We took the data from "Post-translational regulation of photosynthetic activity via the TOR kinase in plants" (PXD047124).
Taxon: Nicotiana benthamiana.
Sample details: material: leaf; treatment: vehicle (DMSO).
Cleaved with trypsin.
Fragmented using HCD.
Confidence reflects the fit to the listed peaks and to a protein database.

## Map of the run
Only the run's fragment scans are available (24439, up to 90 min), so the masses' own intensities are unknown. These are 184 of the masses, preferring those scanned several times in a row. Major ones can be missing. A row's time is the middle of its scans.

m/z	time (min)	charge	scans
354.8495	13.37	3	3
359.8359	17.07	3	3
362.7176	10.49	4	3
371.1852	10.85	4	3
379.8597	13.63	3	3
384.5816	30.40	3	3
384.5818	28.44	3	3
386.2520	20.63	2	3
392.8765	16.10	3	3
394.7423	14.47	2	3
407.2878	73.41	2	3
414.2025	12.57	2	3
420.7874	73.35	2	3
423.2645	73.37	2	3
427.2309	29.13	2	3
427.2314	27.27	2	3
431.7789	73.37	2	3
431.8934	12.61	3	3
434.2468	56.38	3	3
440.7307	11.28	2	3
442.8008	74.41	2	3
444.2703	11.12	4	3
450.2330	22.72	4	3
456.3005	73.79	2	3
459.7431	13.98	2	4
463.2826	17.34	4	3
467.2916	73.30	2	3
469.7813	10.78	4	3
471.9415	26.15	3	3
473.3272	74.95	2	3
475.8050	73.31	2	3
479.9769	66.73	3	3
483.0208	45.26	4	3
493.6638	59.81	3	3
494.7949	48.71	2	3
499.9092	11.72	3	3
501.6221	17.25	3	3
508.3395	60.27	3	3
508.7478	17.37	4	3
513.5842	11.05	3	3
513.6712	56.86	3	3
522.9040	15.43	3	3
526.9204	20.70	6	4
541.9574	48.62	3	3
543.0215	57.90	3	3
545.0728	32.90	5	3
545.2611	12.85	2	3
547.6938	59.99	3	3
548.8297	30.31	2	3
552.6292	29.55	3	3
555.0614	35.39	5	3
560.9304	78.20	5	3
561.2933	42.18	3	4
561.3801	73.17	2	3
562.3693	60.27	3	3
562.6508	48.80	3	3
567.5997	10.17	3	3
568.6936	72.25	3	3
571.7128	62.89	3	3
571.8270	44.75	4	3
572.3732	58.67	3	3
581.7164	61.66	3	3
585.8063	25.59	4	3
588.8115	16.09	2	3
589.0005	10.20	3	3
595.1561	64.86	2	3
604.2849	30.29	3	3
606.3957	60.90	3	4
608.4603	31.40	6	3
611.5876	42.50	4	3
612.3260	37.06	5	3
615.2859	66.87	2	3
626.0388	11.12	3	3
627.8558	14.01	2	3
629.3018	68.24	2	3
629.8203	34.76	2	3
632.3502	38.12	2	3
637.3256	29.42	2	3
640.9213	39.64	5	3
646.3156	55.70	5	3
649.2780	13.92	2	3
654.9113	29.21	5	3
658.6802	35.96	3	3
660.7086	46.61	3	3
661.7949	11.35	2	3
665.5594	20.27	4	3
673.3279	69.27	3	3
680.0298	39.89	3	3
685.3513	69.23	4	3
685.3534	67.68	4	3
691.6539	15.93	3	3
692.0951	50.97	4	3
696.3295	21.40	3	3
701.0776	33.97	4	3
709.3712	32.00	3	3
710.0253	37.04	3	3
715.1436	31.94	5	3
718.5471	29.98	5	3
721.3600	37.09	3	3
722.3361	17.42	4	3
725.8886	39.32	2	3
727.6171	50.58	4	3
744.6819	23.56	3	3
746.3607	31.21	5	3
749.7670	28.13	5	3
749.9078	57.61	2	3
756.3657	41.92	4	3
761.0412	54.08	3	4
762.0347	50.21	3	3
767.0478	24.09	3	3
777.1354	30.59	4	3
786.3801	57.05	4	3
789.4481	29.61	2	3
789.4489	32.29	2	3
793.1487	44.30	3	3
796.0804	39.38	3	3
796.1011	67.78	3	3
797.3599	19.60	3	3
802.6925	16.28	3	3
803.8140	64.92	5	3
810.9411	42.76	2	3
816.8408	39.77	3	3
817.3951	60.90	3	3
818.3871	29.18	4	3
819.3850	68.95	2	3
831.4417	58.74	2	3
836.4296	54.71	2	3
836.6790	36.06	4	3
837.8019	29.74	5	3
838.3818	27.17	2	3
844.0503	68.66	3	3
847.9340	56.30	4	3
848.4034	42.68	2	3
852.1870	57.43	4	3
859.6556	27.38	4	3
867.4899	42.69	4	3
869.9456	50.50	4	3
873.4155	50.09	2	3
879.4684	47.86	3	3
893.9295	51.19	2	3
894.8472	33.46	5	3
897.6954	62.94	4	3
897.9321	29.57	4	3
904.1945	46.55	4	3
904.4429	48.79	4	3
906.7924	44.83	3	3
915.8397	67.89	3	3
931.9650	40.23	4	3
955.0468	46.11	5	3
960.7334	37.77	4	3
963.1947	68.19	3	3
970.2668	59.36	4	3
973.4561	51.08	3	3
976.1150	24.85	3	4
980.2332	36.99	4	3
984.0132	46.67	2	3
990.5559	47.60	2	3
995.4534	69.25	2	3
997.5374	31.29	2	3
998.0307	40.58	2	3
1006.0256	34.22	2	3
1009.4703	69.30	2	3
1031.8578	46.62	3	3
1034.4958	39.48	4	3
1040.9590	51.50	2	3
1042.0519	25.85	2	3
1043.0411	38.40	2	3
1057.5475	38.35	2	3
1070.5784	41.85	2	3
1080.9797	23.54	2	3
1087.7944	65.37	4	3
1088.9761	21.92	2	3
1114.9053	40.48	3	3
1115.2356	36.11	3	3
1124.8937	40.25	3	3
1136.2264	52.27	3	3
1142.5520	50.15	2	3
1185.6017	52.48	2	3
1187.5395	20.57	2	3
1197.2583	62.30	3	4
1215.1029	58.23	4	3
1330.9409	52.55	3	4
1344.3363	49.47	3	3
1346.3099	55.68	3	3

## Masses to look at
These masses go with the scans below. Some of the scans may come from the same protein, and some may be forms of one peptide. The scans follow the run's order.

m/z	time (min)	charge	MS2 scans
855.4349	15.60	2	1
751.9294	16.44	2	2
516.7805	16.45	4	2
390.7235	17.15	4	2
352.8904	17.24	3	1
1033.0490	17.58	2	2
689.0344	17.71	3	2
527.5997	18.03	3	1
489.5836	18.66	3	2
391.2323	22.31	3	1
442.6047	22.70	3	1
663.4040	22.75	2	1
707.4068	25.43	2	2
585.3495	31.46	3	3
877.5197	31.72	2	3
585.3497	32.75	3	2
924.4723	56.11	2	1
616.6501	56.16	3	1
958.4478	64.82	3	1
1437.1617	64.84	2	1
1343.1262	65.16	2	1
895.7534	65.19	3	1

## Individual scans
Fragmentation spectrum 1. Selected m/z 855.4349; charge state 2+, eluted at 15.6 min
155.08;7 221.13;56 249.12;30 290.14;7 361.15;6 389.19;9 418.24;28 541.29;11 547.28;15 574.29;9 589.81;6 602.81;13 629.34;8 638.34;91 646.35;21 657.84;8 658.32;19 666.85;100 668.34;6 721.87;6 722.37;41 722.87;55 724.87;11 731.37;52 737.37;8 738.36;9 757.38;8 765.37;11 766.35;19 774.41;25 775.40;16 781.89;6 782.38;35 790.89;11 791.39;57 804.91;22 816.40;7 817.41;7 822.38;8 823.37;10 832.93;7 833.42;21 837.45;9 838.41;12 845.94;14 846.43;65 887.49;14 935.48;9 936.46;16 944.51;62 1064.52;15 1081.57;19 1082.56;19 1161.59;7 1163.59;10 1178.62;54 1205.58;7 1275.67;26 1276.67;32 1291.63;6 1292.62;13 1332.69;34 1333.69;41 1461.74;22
Matches: {"TFQ[Deamidated]GPPHGIQVERDK": "99%"}
Protein: Ribulose bisphosphate carboxylase large chain (rbcL, Q3C1J4, Nicotiana sylvestris)
Peaks accounted for:
155.08 → int(GP)
221.13 → a2
249.12 → b2
389.19 → int(GPPH)
418.24 → y3
541.29 → y9(2+)
547.28 → y4
589.81 → y10(2+)
638.34 → y11(2+)
646.35 → y5
657.84 → y12-H2O(2+)
666.85 → y12(2+)
722.37 → y13-H2O(2+)
722.87 → y13-NH3(2+)
724.87 → b13(2+)
731.37 → y13(2+)
757.38 → y6-NH3
766.35 → b7
774.41 → y6
782.38 → b14(2+)
804.91 → y14(2+)
823.37 → b8
846.43 → precursor-H2O(2+)
887.49 → y7
936.46 → b9
944.51 → y8
1064.52 → b10
1081.57 → y9
1161.59 → y10-NH3
1163.59 → b11
1178.62 → y10
1275.67 → y11
1276.67 → y11 13C
1292.62 → b12
1332.69 → y12
1461.74 → y13

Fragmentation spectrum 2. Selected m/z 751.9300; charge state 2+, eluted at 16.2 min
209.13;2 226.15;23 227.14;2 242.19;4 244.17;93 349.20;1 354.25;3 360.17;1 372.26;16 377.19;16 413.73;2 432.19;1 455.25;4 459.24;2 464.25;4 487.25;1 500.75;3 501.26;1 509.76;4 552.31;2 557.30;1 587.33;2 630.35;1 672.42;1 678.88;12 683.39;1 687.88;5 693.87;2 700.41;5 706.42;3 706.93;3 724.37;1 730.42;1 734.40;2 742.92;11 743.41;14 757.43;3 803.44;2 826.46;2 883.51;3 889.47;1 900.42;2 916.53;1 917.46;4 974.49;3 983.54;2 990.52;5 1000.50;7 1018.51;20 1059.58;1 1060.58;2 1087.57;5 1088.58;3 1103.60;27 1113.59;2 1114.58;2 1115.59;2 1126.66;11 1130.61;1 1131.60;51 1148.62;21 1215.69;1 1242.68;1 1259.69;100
Matches: {"YGRPLLGC[Carbamidomethyl]TIKPK": "99%"}
Protein: Ribulose bisphosphate carboxylase large chain (rbcL, Q3C1J4, Nicotiana sylvestris)
Peaks accounted for:
226.15 → y2-H2O
227.14 → y2-NH3
242.19 → int(IK)
244.17 → y2
349.20 → a3
354.25 → y3-H2O
360.17 → b3-NH3
372.26 → y3
377.19 → b3
432.19 → int(LGC[Carbamidomethyl]T)
459.24 → b8(2+)
500.75 → b9-H2O(2+)
509.76 → b9(2+)
557.30 → b10-H2O(2+)
587.33 → b5
630.35 → b11(2+)
672.42 → a6
678.88 → b12(2+)
683.39 → b6-NH3
700.41 → b6
742.92 → precursor-H2O(2+)
743.41 → precursor-NH3(2+)
757.43 → b7
803.44 → y7
889.47 → a8
916.53 → y8
917.46 → b8
990.52 → a9
1000.50 → b9-H2O
1018.51 → b9
1103.60 → a10
1113.59 → b10-H2O
1114.58 → b10-NH3
1126.66 → y10
1131.60 → b10
1259.69 → b11

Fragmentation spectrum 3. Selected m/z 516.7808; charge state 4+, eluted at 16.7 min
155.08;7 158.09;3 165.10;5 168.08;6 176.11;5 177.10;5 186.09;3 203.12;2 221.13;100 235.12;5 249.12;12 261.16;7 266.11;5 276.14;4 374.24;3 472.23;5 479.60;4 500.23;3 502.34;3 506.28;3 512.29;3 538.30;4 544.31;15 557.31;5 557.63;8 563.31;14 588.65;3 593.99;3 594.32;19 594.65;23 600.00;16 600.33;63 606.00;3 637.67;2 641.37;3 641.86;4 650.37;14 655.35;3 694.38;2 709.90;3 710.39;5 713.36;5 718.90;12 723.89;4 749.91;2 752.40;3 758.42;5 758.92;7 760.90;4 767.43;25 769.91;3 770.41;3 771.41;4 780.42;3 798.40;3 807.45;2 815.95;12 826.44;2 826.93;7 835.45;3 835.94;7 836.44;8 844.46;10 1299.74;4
Matches: {"TFQGPPHGIQVERDKLNK": "99%"}
Protein: Ribulose bisphosphate carboxylase large chain (rbcL, Q3C1J4, Nicotiana sylvestris)
Peaks accounted for:
155.08 → int(GP)
186.09 → int(QG)
221.13 → a2
235.12 → int(PH)
249.12 → b2
261.16 → y2
276.14 → int(FQ)
374.24 → y3
479.60 → y12(3+)
502.34 → y4
544.31 → y14(3+)
563.31 → y15(3+)
606.00 → y16(3+)
641.37 → y11-H2O(2+)
641.86 → y11-NH3(2+)
650.37 → y11(2+)
709.90 → y12-H2O(2+)
710.39 → y12-NH3(2+)
718.90 → y12(2+)
758.42 → y13-H2O(2+)
758.92 → y13-NH3(2+)
767.43 → y13(2+)
815.95 → y14(2+)
844.46 → y15(2+)
1299.74 → y11

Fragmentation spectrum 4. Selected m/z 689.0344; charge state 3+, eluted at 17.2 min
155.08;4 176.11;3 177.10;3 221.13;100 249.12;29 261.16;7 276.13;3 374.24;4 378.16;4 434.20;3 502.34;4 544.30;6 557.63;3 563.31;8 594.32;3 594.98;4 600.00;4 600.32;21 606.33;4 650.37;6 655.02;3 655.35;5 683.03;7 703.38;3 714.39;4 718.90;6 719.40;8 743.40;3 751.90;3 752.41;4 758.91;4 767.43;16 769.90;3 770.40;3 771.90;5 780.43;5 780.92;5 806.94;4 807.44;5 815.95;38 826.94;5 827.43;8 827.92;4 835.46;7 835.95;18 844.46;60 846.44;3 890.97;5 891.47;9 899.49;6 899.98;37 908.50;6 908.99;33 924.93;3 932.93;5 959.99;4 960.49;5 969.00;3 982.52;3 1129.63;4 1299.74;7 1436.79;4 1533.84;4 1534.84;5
Compared with scan 3, this peptide measures about 0.99 Da heavier. Shared peaks include that scan's y4, y11, y11(2+), y12(2+), y13(2+), y14(2+), y15(2+) and y15(3+). Shifted by that mass, divided by the ion's charge: that scan's y16(3+) to 606.33.
Matches: {"TFQ[Deamidated]GPPHGIQVERDKLNK": "98%"}
Protein: Ribulose bisphosphate carboxylase large chain (rbcL, Q3C1J4, Nicotiana sylvestris)
Peaks accounted for:
155.08 → int(GP)
221.13 → a2
249.12 → b2
261.16 → y2
374.24 → y3
378.16 → b3
502.34 → y4
563.31 → y15(3+)
606.33 → y16(3+)
650.37 → y11(2+)
655.35 → y17(3+)
683.03 → precursor-H2O(3+)
718.90 → y12(2+)
719.40 → y12(2+) 13C
758.91 → y13-NH3(2+)
767.43 → y13(2+)
806.94 → y14-H2O(2+)
807.44 → y14-NH3(2+)
815.95 → y14(2+)
835.46 → y15-H2O(2+)
835.95 → y15-NH3(2+)
844.46 → y15(2+)
899.98 → y16-H2O(2+)
908.99 → y16(2+)
959.99 → b17(2+)
960.49 → b17(2+) 13C
982.52 → y17(2+)
1129.63 → y9
1299.74 → y11
1436.79 → y12
1533.84 → y13
1534.84 → y13 13C

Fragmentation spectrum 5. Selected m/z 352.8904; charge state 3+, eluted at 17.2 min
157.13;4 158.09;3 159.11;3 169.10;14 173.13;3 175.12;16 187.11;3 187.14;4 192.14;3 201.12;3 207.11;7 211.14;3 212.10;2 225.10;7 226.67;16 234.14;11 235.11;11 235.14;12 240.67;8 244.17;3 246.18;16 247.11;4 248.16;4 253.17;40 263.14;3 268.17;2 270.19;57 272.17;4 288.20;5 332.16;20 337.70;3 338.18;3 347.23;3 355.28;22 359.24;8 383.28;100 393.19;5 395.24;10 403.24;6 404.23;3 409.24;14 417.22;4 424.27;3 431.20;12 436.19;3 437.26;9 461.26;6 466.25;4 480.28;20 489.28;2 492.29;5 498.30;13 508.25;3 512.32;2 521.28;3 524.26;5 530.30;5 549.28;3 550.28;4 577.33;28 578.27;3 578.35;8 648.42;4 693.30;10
Matches: {"LRIPPAYVK": "99%"}
Protein: Ribulose bisphosphate carboxylase large chain (rbcL, Q3C1J4, Nicotiana sylvestris)
Peaks accounted for:
169.10 → int(PA)
192.14 → b3(2+)
207.11 → int(AY-CO)
211.14 → int(IP)
235.11 → int(AY)
235.14 → int(YV-CO)
240.67 → b4(2+)
246.18 → y2
253.17 → b2-NH3
263.14 → int(YV)
270.19 → b2
332.16 → int(PAY)
337.70 → y6(2+)
355.28 → a3
383.28 → b3
409.24 → y3
480.28 → y4
577.33 → y5
648.42 → b6

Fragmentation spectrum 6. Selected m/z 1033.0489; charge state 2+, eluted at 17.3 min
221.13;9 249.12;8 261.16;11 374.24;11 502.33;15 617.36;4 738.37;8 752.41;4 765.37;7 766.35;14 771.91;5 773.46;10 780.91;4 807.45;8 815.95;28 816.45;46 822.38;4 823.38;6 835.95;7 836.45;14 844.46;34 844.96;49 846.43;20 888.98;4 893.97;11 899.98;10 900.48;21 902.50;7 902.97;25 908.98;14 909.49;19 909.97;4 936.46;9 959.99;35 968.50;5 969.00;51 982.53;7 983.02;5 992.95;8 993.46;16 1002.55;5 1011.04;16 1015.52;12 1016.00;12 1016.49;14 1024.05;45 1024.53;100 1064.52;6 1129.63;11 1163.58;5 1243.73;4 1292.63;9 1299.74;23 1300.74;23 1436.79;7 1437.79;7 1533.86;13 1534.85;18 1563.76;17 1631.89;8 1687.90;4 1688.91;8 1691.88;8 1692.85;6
The same neutral mass as scan 4, in a different charge state and at about the same time. The peaks in common include scan 4's y9, y11, y12, y13, y14(2+), y15(2+), y16(2+) and y17(2+).
Matches: {"TFQ[Deamidated]GPPHGIQVERDKLNK": "70%"}
Protein: Ribulose bisphosphate carboxylase large chain (rbcL, Q3C1J4, Nicotiana sylvestris), if the peptide is right
Peaks accounted for:
221.13 → a2
249.12 → b2
261.16 → y2
374.24 → y3
502.33 → y4
617.36 → y5
766.35 → b7
773.46 → y6
807.45 → y14-NH3(2+)
815.95 → y14(2+)
816.45 → y14(2+) 13C
823.38 → b8
835.95 → y15-NH3(2+)
836.45 → y15-NH3(2+) 13C
844.46 → y15(2+)
844.96 → y15(2+) 13C
846.43 → b15(2+)
893.97 → b16-H2O(2+)
899.98 → y16-H2O(2+)
900.48 → y16-NH3(2+)
902.50 → y7
902.97 → b16(2+)
908.98 → y16(2+)
909.49 → y16(2+) 13C
936.46 → b9
959.99 → b17(2+)
982.53 → y17(2+)
1024.05 → precursor-H2O(2+)
1024.53 → precursor-NH3(2+)
1064.52 → b10
1129.63 → y9
1163.58 → b11
1292.63 → b12
1299.74 → y11
1300.74 → y11 13C
1436.79 → y12
1437.79 → y12 13C
1533.86 → y13
1563.76 → b14

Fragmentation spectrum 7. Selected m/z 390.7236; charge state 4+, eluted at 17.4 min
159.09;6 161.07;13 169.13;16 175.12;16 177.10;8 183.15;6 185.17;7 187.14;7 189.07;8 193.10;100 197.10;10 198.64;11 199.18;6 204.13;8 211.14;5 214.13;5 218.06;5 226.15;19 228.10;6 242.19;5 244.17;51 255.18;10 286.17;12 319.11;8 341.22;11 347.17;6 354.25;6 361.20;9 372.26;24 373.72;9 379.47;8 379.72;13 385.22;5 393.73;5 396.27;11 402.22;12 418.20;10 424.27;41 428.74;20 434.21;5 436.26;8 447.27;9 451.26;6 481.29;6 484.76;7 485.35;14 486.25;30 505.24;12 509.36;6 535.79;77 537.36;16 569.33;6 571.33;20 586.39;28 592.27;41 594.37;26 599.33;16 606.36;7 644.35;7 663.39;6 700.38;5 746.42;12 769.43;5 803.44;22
Against scan 2, the neutral mass is about 57.02 Da heavier. The peaks in common include that scan's y2, y3 and y7. Shifted by that mass: that scan's b3 to 434.21, b5 to 644.35.
Matches: {"[Carbamidomethyl]-YGRPLLGC[Carbamidomethyl]TIKPK": "70%"}
Protein: Ribulose bisphosphate carboxylase large chain (rbcL, Q3C1J4, Nicotiana sylvestris), if the peptide is right
Peaks accounted for:
193.10 → a1
226.15 → y2-H2O
244.17 → y2
319.11 → int(GC[Carbamidomethyl]T)
354.25 → y3-H2O
372.26 → y3
373.72 → y6(2+)
402.22 → y7(2+)
424.27 → int(GRPL)
434.21 → b3
447.27 → y12(3+)
485.35 → y4
586.39 → y5
644.35 → b5
746.42 → y6
803.44 → y7

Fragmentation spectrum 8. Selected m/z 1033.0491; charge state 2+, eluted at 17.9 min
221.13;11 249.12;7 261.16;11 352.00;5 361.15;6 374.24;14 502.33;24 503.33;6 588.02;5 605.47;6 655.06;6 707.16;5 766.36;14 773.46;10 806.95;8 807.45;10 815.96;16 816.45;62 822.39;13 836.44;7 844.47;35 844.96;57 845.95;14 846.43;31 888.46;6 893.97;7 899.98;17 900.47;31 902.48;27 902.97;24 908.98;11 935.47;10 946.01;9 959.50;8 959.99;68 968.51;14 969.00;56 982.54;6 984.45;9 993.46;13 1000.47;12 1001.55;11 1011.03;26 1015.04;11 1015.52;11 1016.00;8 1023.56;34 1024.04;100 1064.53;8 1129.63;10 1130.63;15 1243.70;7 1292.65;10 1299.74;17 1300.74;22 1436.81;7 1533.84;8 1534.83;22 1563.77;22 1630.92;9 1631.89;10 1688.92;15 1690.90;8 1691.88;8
Same neutral mass as scan 4, at another charge. A modification may sit on another residue here, which would move the fragments between the two sites. Recurring here: scan 4's b2, b17(2+), y2, y3, y4, y16(2+) and y17(2+).
Matches: {"TFQGPPHGIQ[Deamidated]VERDKLNK": "98%"}
Protein: Ribulose bisphosphate carboxylase large chain (rbcL, Q3C1J4, Nicotiana sylvestris)
Peaks accounted for:
221.13 → a2
249.12 → b2
261.16 → y2
374.24 → y3
502.33 → y4
773.46 → y6
807.45 → y14-H2O(2+)
816.45 → y14(2+)
822.39 → b8
836.44 → y15-NH3(2+)
844.96 → y15(2+)
846.43 → b15(2+)
893.97 → b16-H2O(2+)
899.98 → y16-H2O(2+)
900.47 → y16-NH3(2+)
902.97 → b16(2+)
908.98 → y16(2+)
935.47 → b9
959.99 → b17(2+)
982.54 → y17(2+)
1001.55 → y8
1024.04 → precursor-H2O(2+)
1064.53 → b10
1130.63 → y9
1243.70 → y10
1292.65 → b12
1300.74 → y11
1534.83 → y13
1563.77 → b14
1631.89 → y14
1688.92 → y15
1691.88 → b15

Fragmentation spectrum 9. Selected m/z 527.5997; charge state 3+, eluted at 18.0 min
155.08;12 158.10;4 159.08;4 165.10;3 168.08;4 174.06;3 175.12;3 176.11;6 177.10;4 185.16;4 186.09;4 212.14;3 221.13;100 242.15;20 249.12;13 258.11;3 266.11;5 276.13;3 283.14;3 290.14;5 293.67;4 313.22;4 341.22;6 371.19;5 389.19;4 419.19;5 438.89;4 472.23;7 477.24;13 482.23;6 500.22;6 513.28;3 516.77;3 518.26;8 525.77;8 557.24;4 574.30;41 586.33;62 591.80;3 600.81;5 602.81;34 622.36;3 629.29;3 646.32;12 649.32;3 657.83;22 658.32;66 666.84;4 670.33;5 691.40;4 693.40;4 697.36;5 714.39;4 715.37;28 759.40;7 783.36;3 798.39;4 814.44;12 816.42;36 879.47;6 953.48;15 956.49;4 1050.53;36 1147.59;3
Relative to scan 3, this peptide measures about 483.32 Da lighter. Recurring here: that scan's b2. Moved by the same mass, divided by the ion's charge: that scan's y11 to 816.42 (y7 here), y12(2+) to 477.24 (y8(2+) here), y13(2+) to 525.77 (y9(2+) here), y14(2+) to 574.30 (y10(2+) here), y15(2+) to 602.81 (y11(2+) here).
Matches: {"TFQGPPHGIQVERD": "99%"}
Protein: Ribulose bisphosphate carboxylase large chain (rbcL, Q3C1J4, Nicotiana sylvestris)
Peaks accounted for:
155.08 → int(GP)
186.09 → int(QG)
221.13 → a2
242.15 → int(IQ)
249.12 → b2
276.13 → int(FQ)
283.14 → int(QGP)
290.14 → y2
341.22 → int(IQV)
389.19 → int(GPPH)
419.19 → y3
477.24 → y8(2+)
513.28 → int(QVER)
518.26 → y4
525.77 → y9(2+)
574.30 → y10(2+)
602.81 → y11(2+)
629.29 → y5-NH3
646.32 → y5
657.83 → y12-H2O(2+)
658.32 → y12-NH3(2+)
666.84 → y12(2+)
715.37 → b13-H2O(2+)
759.40 → y6
816.42 → y7
953.48 → y8
1050.53 → y9
1147.59 → y10

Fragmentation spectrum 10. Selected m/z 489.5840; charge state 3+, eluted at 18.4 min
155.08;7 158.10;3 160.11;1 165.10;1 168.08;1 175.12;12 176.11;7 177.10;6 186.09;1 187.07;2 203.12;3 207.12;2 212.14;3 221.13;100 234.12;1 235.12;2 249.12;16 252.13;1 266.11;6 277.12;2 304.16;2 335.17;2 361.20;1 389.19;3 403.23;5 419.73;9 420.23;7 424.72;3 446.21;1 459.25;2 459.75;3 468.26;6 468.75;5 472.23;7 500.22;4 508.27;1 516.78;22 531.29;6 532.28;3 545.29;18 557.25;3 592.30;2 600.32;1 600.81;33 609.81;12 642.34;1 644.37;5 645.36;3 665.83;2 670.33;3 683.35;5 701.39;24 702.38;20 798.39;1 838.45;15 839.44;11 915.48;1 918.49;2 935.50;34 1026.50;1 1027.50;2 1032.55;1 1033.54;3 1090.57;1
Relative to scan 1, this peptide measures about 243.13 Da lighter. Recurring here: scan 1's b2. Moved by the same mass: scan 1's y3 to 175.12 (y1 here), y4 to 304.16 (y2 here), y5 to 403.23 (y3 here), y6 to 531.29 (y4 here), y7 to 644.37 (y5 here).
Matches: {"TFQ[Deamidated]GPPHGIQVER": "85%", "TFQGPPHGIQ[Deamidated]VER": "5%"}
Positional isomers that this scan does not fully resolve.
Protein: Ribulose bisphosphate carboxylase large chain (rbcL, Q3C1J4, Nicotiana sylvestris)
Peaks accounted for (best match):
155.08 → int(GP)
175.12 → y1
187.07 → int(Q[Deamidated]G)
207.12 → int(PH-CO)
221.13 → a2
235.12 → int(PH)
249.12 → b2
252.13 → int(GPP)
277.12 → int(FQ[Deamidated])
304.16 → y2
389.19 → int(GPPH)
403.23 → y3
419.73 → y7(2+)
459.25 → y8-H2O(2+)
459.75 → y8-NH3(2+)
468.26 → y8(2+)
508.27 → y9-NH3(2+)
516.78 → y9(2+)
531.29 → y4
545.29 → y10(2+)
600.81 → y11-H2O(2+)
609.81 → y11(2+)
644.37 → y5
683.35 → y12(2+)
701.39 → y6
838.45 → y7
935.50 → y8
1032.55 → y9

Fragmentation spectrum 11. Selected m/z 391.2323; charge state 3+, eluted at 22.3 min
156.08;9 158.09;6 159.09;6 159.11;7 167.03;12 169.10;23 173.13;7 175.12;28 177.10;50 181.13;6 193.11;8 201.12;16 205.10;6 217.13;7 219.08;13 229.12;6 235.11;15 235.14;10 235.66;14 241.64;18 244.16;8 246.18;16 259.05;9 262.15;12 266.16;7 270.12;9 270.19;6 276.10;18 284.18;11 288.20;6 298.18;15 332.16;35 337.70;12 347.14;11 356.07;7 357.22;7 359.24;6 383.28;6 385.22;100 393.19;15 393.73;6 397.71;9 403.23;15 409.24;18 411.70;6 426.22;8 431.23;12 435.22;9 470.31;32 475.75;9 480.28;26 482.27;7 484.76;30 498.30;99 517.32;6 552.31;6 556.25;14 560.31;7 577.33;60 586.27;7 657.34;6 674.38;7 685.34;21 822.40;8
Against scan 5, the neutral mass is about 115.03 Da heavier. Recurring here: that scan's y2, y3, y4, y5 and y6(2+). Moved by the same mass, divided by the ion's charge: that scan's b2 to 385.22 (b3 here), b3 to 498.30 (b4 here), b4(2+) to 298.18 (b5(2+) here).
Matches: {"DLRIPPAYVK": "99%"}
Protein: Ribulose bisphosphate carboxylase large chain (rbcL, Q3C1J4, Nicotiana sylvestris)
Peaks accounted for:
193.11 → b3(2+)
201.12 → a2
229.12 → b2
246.18 → y2
298.18 → b5(2+)
332.16 → int(PAY)
337.70 → y6(2+)
357.22 → a3
383.28 → int(LRI)
385.22 → b3
409.24 → y3
431.23 → int(PAYV)
470.31 → a4
480.28 → y4
498.30 → b4
577.33 → y5
674.38 → y6

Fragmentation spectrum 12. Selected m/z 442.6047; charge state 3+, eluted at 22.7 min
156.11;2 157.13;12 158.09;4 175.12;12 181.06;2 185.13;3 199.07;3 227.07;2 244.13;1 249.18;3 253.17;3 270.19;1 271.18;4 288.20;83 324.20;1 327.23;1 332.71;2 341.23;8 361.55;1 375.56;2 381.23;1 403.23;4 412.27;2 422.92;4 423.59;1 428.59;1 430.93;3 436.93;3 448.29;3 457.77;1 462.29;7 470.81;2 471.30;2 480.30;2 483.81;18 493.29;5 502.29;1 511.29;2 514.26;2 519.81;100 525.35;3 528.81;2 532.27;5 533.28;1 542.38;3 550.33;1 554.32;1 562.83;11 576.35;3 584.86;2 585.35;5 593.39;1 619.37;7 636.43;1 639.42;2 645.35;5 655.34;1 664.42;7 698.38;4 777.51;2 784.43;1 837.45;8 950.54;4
Matches: {"ALRALRLEDLR": "99%"}
Protein: Ribulose bisphosphate carboxylase large chain (rbcL, Q3C1J4, Nicotiana sylvestris)
Peaks accounted for:
157.13 → a2
158.09 → y1-NH3
175.12 → y1
185.13 → b2
270.19 → y2-H2O
271.18 → y2-NH3
288.20 → y2
324.20 → b3-NH3
332.71 → b6-NH3(2+)
341.23 → b3
381.23 → y9(3+)
403.23 → y3
412.27 → b4
436.93 → precursor-NH3(3+)
457.77 → y7(2+)
462.29 → b8(2+)
493.29 → y8(2+)
511.29 → b9-NH3(2+)
514.26 → y4-H2O
519.81 → b9(2+)
525.35 → b5
532.27 → y4
562.83 → y9-NH3(2+)
576.35 → b10(2+)
619.37 → y10-NH3(2+)
645.35 → y5
664.42 → b6-NH3
777.51 → b7-NH3
784.43 → y6-NH3

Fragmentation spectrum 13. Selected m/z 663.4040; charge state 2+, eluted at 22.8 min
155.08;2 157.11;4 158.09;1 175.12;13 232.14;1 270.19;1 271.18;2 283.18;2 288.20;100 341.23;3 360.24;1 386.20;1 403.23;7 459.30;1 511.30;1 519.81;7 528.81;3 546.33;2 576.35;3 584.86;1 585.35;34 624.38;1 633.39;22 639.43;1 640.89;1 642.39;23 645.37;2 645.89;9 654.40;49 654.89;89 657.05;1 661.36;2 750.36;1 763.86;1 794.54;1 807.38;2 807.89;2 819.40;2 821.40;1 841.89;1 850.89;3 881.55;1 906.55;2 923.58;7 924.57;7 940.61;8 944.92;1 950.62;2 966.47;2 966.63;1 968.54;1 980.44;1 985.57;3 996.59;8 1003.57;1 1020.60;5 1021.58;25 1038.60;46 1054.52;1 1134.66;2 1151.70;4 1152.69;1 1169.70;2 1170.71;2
Same neutral mass as scan 12, in a different charge state and at about the same time. Recurring here: that scan's b3, b9(2+), b10(2+), y1, y2 and y3.
Matches: {"ALRALRLEDLR": "99%"}
Protein: Ribulose bisphosphate carboxylase large chain (rbcL, Q3C1J4, Nicotiana sylvestris)
Peaks accounted for:
157.11 → y1-H2O
158.09 → y1-NH3
175.12 → y1
270.19 → y2-H2O
271.18 → y2-NH3
288.20 → y2
341.23 → b3
386.20 → y3-NH3
403.23 → y3
511.30 → b9-NH3(2+)
519.81 → b9(2+)
576.35 → b10(2+)
654.40 → precursor-H2O(2+)
654.89 → precursor-NH3(2+)
794.54 → b7
906.55 → b8-NH3
923.58 → b8
968.54 → y8-NH3
985.57 → y8
1020.60 → b9-H2O
1021.58 → b9-NH3
1038.60 → b9
1134.66 → b10-NH3
1151.70 → b10

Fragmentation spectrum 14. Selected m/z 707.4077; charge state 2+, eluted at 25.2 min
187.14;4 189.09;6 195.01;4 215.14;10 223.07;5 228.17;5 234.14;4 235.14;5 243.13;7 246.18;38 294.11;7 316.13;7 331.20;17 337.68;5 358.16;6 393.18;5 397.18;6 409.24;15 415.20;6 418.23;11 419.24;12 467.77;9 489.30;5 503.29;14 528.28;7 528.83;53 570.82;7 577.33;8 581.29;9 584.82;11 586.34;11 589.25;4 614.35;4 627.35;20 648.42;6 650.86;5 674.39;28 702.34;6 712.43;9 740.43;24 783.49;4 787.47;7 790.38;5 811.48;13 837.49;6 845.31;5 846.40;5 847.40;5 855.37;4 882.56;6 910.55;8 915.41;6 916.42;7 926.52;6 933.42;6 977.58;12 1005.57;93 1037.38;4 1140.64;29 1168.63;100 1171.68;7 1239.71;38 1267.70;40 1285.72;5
Compared with scan 11, the neutral mass is about 242.13 Da heavier. Recurring here: scan 11's y2, y3, y5 and y6. Shifted by that mass, divided by the ion's charge: scan 11's b3 to 627.35 (b5 here), b4 to 740.43 (b6 here), b5(2+) to 419.24 (b7(2+) here).
Matches: {"LEDLRIPPAYVK": "99%"}
Protein: Ribulose bisphosphate carboxylase large chain (rbcL, Q3C1J4, Nicotiana sylvestris)
Peaks accounted for:
215.14 → a2
228.17 → y2-H2O
243.13 → b2
246.18 → y2
358.16 → b3
409.24 → y3
419.24 → b7(2+)
467.77 → b8(2+)
503.29 → b9(2+)
528.28 → int(PPAYV)
528.83 → y9(2+)
577.33 → y5
584.82 → b10(2+)
586.34 → y10(2+)
627.35 → b5
650.86 → y11(2+)
674.39 → y6
712.43 → a6
740.43 → b6
787.47 → y7
837.49 → b7
977.58 → a9
1005.57 → b9
1140.64 → a10
1168.63 → b10
1171.68 → y10
1239.71 → a11
1267.70 → b11

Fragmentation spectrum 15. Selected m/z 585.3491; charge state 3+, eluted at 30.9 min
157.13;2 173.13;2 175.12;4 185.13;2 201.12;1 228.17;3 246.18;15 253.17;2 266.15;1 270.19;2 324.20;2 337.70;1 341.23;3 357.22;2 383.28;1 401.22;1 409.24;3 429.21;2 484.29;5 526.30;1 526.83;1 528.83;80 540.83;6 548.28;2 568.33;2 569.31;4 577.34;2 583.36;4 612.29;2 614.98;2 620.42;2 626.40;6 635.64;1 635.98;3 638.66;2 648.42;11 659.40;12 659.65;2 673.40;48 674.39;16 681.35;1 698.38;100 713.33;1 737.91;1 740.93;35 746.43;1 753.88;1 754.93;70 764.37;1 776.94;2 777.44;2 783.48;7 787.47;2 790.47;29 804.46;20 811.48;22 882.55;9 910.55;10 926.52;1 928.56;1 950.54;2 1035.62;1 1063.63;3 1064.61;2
Compared with scan 14, this peptide measures about 340.22 Da heavier. Shared peaks include that scan's y2, y3, y5, y6, y7 and y9(2+). Moved by the same mass, divided by the ion's charge: that scan's b2 to 583.36 (b5 here), b3 to 698.38 (b6 here), b9(2+) to 673.40 (b12(2+) here), b10(2+) to 754.93 (b13(2+) here).
Matches: {"ALRLEDLRIPPAYVK": "99%"}
Protein: Ribulose bisphosphate carboxylase large chain (rbcL, Q3C1J4, Nicotiana sylvestris)
Peaks accounted for:
157.13 → a2
185.13 → b2
228.17 → y2-H2O
246.18 → y2
266.15 → int(PPA)
270.19 → int(LR)
324.20 → b3-NH3
337.70 → y6(2+)
341.23 → b3
383.28 → int(LRL)
409.24 → y3
484.29 → b8(2+)
528.83 → y9(2+)
540.83 → b9(2+)
577.34 → y5
583.36 → b5
673.40 → b12(2+)
674.39 → y6
681.35 → b6-NH3
698.38 → b6
746.43 → b13-NH3(2+)
754.93 → b13(2+)
776.94 → y13-NH3(2+)
777.44 → y13-NH3(2+) 13C
787.47 → y7
804.46 → b14(2+)
811.48 → b7
950.54 → b8-NH3
1063.63 → b9-NH3

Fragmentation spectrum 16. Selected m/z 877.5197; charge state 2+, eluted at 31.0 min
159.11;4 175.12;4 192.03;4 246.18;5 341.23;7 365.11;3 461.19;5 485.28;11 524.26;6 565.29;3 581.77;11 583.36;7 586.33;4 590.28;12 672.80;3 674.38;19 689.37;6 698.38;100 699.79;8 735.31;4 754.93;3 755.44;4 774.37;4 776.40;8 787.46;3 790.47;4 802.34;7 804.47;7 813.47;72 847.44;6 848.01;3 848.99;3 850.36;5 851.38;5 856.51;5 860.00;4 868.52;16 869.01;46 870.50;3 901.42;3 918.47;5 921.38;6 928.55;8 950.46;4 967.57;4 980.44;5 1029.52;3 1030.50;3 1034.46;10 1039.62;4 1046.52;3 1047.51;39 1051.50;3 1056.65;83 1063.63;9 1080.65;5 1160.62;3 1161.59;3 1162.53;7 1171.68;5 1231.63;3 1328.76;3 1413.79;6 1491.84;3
The same neutral mass as scan 15, in a different charge state and at about the same time. Recurring here: that scan's b3, b5, b6, b13(2+), b14(2+), y2, y6 and y7.
Matches: {"ALRLEDLRIPPAYVK": "99%"}
Protein: Ribulose bisphosphate carboxylase large chain (rbcL, Q3C1J4, Nicotiana sylvestris)
Peaks accounted for:
246.18 → y2
341.23 → b3
583.36 → b5
674.38 → y6
698.38 → b6
754.93 → b13(2+)
755.44 → b13(2+) 13C
787.46 → y7
804.47 → b14(2+)
868.52 → precursor-H2O(2+)
869.01 → precursor-NH3(2+)
967.57 → b8
1039.62 → y9-NH3
1056.65 → y9
1063.63 → b9-NH3
1080.65 → b9
1171.68 → y10
1328.76 → b12-NH3
1413.79 → y12
1491.84 → b13-NH3

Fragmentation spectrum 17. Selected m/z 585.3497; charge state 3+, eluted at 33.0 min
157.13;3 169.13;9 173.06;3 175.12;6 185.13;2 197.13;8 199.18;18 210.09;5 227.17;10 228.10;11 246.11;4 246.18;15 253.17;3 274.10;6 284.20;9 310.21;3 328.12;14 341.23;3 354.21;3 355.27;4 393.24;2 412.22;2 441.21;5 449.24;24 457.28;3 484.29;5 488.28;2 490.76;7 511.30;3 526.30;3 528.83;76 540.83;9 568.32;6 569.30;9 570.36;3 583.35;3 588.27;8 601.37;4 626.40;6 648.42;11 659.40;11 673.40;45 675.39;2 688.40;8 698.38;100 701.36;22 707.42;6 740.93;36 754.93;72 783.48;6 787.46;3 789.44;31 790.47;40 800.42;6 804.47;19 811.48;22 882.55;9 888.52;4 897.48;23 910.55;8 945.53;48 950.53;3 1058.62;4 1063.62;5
The same precursor as scan 15, but 2 min later. The peaks in common include scan 15's b8(2+), b9(2+), b12(2+), b13(2+), b14(2+), y2, y7 and y9(2+).
Matches: {"ALRLEDLRIPPAYVK": "99%"}
Protein: Ribulose bisphosphate carboxylase large chain (rbcL, Q3C1J4, Nicotiana sylvestris)
Peaks accounted for:
157.13 → a2
185.13 → b2
246.18 → y2
341.23 → b3
484.29 → b8(2+)
528.83 → y9(2+)
540.83 → b9(2+)
583.35 → b5
673.40 → b12(2+)
698.38 → b6
754.93 → b13(2+)
787.46 → y7
804.47 → b14(2+)
950.53 → b8-NH3
1063.62 → b9-NH3

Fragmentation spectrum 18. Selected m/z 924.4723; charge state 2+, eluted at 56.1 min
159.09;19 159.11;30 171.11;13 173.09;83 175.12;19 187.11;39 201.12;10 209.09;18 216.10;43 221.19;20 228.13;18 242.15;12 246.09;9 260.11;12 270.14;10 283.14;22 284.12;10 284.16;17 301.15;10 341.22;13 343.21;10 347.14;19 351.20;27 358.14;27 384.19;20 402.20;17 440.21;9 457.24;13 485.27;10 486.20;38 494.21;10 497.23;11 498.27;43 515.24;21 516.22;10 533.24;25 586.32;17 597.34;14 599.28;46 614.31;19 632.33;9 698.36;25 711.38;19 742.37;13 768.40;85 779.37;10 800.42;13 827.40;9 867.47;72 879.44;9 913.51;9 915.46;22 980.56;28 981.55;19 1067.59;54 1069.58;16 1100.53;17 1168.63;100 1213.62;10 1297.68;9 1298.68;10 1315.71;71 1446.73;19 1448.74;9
Matches: {"SVTNMFTSIVGNVFGFK": "99%"}
Protein: Ribulose bisphosphate carboxylase large chain (rbcL, Q3C1J4, Nicotiana sylvestris)
Peaks accounted for:
159.11 → a2
187.11 → b2
201.12 → int(VT)
216.10 → int(TN)
246.09 → int(NM)
270.14 → b3-H2O
347.14 → int(TNM)
351.20 → y3
384.19 → b4-H2O
402.20 → b4
494.21 → int(TNMF)
498.27 → y4
516.22 → b5-NH3
533.24 → b5
597.34 → y5
711.38 → y6
768.40 → y7
867.47 → y8
915.46 → precursor-H2O(2+)
980.56 → y9
1067.59 → y10
1168.63 → y11
1297.68 → y12-H2O
1298.68 → y12-NH3
1315.71 → y12
1446.73 → y13

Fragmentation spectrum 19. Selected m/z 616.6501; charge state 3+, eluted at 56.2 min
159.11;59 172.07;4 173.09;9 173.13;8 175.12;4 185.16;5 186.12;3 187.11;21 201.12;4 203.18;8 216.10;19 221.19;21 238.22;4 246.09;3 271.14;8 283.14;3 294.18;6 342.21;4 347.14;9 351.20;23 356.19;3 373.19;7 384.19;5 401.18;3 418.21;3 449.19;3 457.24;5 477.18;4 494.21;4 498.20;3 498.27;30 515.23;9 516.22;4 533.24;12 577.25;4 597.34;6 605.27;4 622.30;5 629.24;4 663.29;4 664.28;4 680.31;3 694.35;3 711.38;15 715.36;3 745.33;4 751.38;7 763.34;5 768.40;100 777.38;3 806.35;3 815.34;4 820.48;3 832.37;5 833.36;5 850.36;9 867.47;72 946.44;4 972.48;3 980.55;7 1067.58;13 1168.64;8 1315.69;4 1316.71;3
The same neutral mass as scan 18, in a different charge state and at about the same time. The peaks in common include that scan's y5, y6, y7, y8, y9, y10, y11 and y12.
Matches: {"SVTNMFTSIVGNVFGFK": "99%"}
Protein: Ribulose bisphosphate carboxylase large chain (rbcL, Q3C1J4, Nicotiana sylvestris)
Peaks accounted for:
159.11 → a2
172.07 → int(GN)
173.13 → int(VT-CO)
187.11 → b2
201.12 → int(VT)
216.10 → int(TN)
246.09 → int(NM)
271.14 → int(VGN)
294.18 → y2
347.14 → int(TNM)
351.20 → y3
356.19 → y6(2+)
384.19 → b4-H2O
418.21 → int(GNVF)
494.21 → int(TNMF)
498.27 → y4
515.23 → b5-H2O
533.24 → b5
597.34 → y5
680.31 → b6
694.35 → y6-NH3
711.38 → y6
715.36 → y13-NH3(2+)
751.38 → y7-NH3
763.34 → b7-H2O
768.40 → y7
867.47 → y8
980.55 → y9
1067.58 → y10
1168.64 → y11
1315.69 → y12

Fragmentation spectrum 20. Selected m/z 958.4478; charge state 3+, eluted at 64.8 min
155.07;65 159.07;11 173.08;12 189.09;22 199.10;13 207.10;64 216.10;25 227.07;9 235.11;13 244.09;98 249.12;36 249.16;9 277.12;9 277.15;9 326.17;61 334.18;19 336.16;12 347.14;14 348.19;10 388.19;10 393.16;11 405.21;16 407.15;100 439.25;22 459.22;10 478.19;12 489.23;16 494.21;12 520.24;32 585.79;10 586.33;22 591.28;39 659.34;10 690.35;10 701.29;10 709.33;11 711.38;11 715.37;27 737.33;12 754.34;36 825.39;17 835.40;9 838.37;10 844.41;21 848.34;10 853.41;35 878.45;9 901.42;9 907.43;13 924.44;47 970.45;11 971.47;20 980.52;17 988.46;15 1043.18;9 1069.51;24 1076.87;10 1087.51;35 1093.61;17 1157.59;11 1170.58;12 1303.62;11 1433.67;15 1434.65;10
Matches: {"DQYIAYVAYPLDLFEEGSVTNMFTS": "90%"}
Protein: Ribulose bisphosphate carboxylase large chain (rbcL, Q3C1J4, Nicotiana sylvestris)
Peaks accounted for:
189.09 → y2-H2O
207.10 → y2
216.10 → a2
227.07 → b2-NH3
235.11 → int(AY)
244.09 → b2
249.12 → int(FT)
249.16 → int(YI-CO)
277.12 → int(FE)
277.15 → int(YI)
326.17 → int(PLD)
334.18 → int(AYV)
336.16 → y3-H2O
347.14 → int(TNM)
348.19 → int(YIA)
393.16 → int(NMF)
405.21 → int(QYI)
407.15 → b3
439.25 → int(PLDL)
489.23 → int(YPLD)
494.21 → int(TNMF)
520.24 → b4
586.33 → int(PLDLF)
591.28 → b5
715.37 → int(PLDLFE)
754.34 → b6
835.40 → b7-H2O
853.41 → b7
924.44 → b8
1087.51 → b9

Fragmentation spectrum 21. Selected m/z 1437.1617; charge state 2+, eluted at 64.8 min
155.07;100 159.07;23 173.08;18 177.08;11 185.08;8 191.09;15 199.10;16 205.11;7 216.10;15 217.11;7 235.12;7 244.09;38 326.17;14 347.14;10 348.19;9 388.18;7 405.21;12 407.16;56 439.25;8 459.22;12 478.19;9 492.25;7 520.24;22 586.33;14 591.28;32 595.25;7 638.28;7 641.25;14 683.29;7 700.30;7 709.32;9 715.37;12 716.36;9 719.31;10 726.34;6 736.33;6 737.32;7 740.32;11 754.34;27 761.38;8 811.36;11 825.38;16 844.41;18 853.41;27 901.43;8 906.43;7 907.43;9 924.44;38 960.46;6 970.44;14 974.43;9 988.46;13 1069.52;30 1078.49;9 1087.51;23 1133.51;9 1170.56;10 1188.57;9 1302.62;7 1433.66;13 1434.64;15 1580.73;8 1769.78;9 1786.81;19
The same neutral mass as scan 20, at another charge and at about the same time. Shared peaks include that scan's b2, b3, b4, b5, b6, b7, b8 and b9.
Matches: {"DQYIAYVAYPLDLFEEGSVTNMFTS": "90%"}
Protein: Ribulose bisphosphate carboxylase large chain (rbcL, Q3C1J4, Nicotiana sylvestris)
Peaks accounted for:
216.10 → a2
244.09 → b2
326.17 → int(PLD)
347.14 → int(TNM)
348.19 → int(YIA)
405.21 → int(QYI)
407.16 → b3
439.25 → int(PLDL)
492.25 → a4
520.24 → b4
586.33 → int(PLDLF)
591.28 → b5
700.30 → y6
715.37 → int(PLDLFE)
736.33 → b6-H2O
737.32 → b6-NH3
754.34 → b6
853.41 → b7
906.43 → b8-H2O
907.43 → b8-NH3
924.44 → b8
1087.51 → b9
1769.78 → y16-NH3
1786.81 → y16

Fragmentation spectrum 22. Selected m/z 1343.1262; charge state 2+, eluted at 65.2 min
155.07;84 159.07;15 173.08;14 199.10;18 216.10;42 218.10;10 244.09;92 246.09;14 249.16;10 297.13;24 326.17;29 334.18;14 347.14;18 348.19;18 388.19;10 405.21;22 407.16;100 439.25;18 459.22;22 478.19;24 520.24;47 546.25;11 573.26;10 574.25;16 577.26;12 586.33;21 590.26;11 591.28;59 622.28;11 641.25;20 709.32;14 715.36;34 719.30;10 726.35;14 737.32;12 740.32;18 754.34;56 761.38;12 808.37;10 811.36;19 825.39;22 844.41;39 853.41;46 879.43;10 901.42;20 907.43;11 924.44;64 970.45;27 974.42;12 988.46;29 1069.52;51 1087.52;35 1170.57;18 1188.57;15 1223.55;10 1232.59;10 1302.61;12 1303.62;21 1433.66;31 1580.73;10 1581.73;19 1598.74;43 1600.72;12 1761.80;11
Relative to scan 21, this peptide measures about 188.07 Da lighter. The peaks in common include that scan's b2, b3, b4, b5, b6, b7, b8 and b9. Moved by the same mass: that scan's y16 to 1598.74 (y14 here).
Matches: {"DQYIAYVAYPLDLFEEGSVTNMF": "90%"}
Protein: Ribulose bisphosphate carboxylase large chain (rbcL, Q3C1J4, Nicotiana sylvestris)
Peaks accounted for:
216.10 → a2
218.10 → int(NM-CO)
244.09 → b2
246.09 → int(NM)
297.13 → y2
326.17 → int(PLD)
334.18 → int(AYV)
347.14 → int(TNM)
348.19 → int(YIA)
405.21 → int(QYI)
407.16 → b3
439.25 → int(PLDL)
520.24 → b4
574.25 → b5-NH3
586.33 → int(PLDLF)
591.28 → b5
715.36 → int(PLDLFE)
737.32 → b6-NH3
754.34 → b6
853.41 → b7
924.44 → b8
1087.52 → b9
1580.73 → y14-H2O
1581.73 → y14-H2O 13C
1598.74 → y14
1761.80 → y15

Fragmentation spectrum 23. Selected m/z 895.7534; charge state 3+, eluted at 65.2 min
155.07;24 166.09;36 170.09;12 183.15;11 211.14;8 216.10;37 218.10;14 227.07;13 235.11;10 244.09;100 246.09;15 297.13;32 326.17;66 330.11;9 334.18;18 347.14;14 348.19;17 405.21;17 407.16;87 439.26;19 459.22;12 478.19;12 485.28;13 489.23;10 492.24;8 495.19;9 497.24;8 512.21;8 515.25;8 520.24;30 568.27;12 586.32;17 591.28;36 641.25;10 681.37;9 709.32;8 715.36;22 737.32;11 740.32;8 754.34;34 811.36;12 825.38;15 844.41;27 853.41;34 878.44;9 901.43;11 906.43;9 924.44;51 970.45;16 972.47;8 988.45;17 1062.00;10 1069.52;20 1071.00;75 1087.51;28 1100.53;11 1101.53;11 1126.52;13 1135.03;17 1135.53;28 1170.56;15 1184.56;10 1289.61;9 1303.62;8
Same neutral mass as scan 22, at another charge and at about the same time. Shared peaks include that scan's b3, b4, b5, b6, b7, b8, b9 and y2.
Matches: {"DQYIAYVAYPLDLFEEGSVTNMF": "99%"}
Protein: Ribulose bisphosphate carboxylase large chain (rbcL, Q3C1J4, Nicotiana sylvestris)
Peaks accounted for:
166.09 → y1
183.15 → int(PL-CO)
211.14 → int(PL)
216.10 → a2
218.10 → int(NM-CO)
227.07 → b2-NH3
235.11 → int(AY)
244.09 → b2
246.09 → int(NM)
297.13 → y2
326.17 → int(PLD)
334.18 → int(AYV)
347.14 → int(TNM)
348.19 → int(YIA)
405.21 → int(QYI)
407.16 → b3
439.26 → int(PLDL)
489.23 → int(YPLD)
492.24 → a4
495.19 → y4-NH3
497.24 → int(YVAY)
512.21 → y4
520.24 → b4
586.32 → int(PLDLF)
591.28 → b5
715.36 → int(PLDLFE)
737.32 → b6-NH3
754.34 → b6
853.41 → b7
906.43 → b8-H2O
924.44 → b8
1087.51 → b9
1184.56 → b10

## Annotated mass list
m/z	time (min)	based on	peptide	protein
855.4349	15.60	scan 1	TFQ[Deamidated]GPPHGIQVERDK	rbcL
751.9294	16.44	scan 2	YGRPLLGC[Carbamidomethyl]TIKPK	rbcL
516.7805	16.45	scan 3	TFQGPPHGIQVERDKLNK	rbcL
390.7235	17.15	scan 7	[Carbamidomethyl]-YGRPLLGC[Carbamidomethyl]TIKPK (uncertain)	rbcL, if the peptide is right
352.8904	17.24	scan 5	LRIPPAYVK	rbcL
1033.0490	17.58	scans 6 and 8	TFQGPPHGIQ[Deamidated]VERDKLNK	rbcL
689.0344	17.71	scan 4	TFQ[Deamidated]GPPHGIQVERDKLNK	rbcL
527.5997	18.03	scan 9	TFQGPPHGIQVERD	rbcL
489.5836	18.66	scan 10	TFQ[Deamidated]GPPHGIQVER (site uncertain)	rbcL
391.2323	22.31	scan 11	DLRIPPAYVK	rbcL
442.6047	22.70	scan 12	ALRALRLEDLR	rbcL
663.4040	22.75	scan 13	ALRALRLEDLR	rbcL
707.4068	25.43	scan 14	LEDLRIPPAYVK	rbcL
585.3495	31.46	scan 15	ALRLEDLRIPPAYVK	rbcL
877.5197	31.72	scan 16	ALRLEDLRIPPAYVK	rbcL
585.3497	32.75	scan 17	ALRLEDLRIPPAYVK	rbcL
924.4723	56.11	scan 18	SVTNMFTSIVGNVFGFK	rbcL
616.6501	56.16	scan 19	SVTNMFTSIVGNVFGFK	rbcL
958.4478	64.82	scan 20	DQYIAYVAYPLDLFEEGSVTNMFTS	rbcL
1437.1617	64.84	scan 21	DQYIAYVAYPLDLFEEGSVTNMFTS	rbcL
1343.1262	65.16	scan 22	DQYIAYVAYPLDLFEEGSVTNMF	rbcL
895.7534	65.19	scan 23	DQYIAYVAYPLDLFEEGSVTNMF	rbcL

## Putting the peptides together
- Scans 1, 2, 3, 4, 5, 8, 9, 10, 11, 12, 13, 14, 15, 16, 17, 18, 19, 20, 21, 22 and 23: 13 peptides of Ribulose bisphosphate carboxylase large chain (rbcL, Q3C1J4, Nicotiana sylvestris). These scans cover residues 95-177 of its 477 residues. Scans 6 and 7 may belong here too.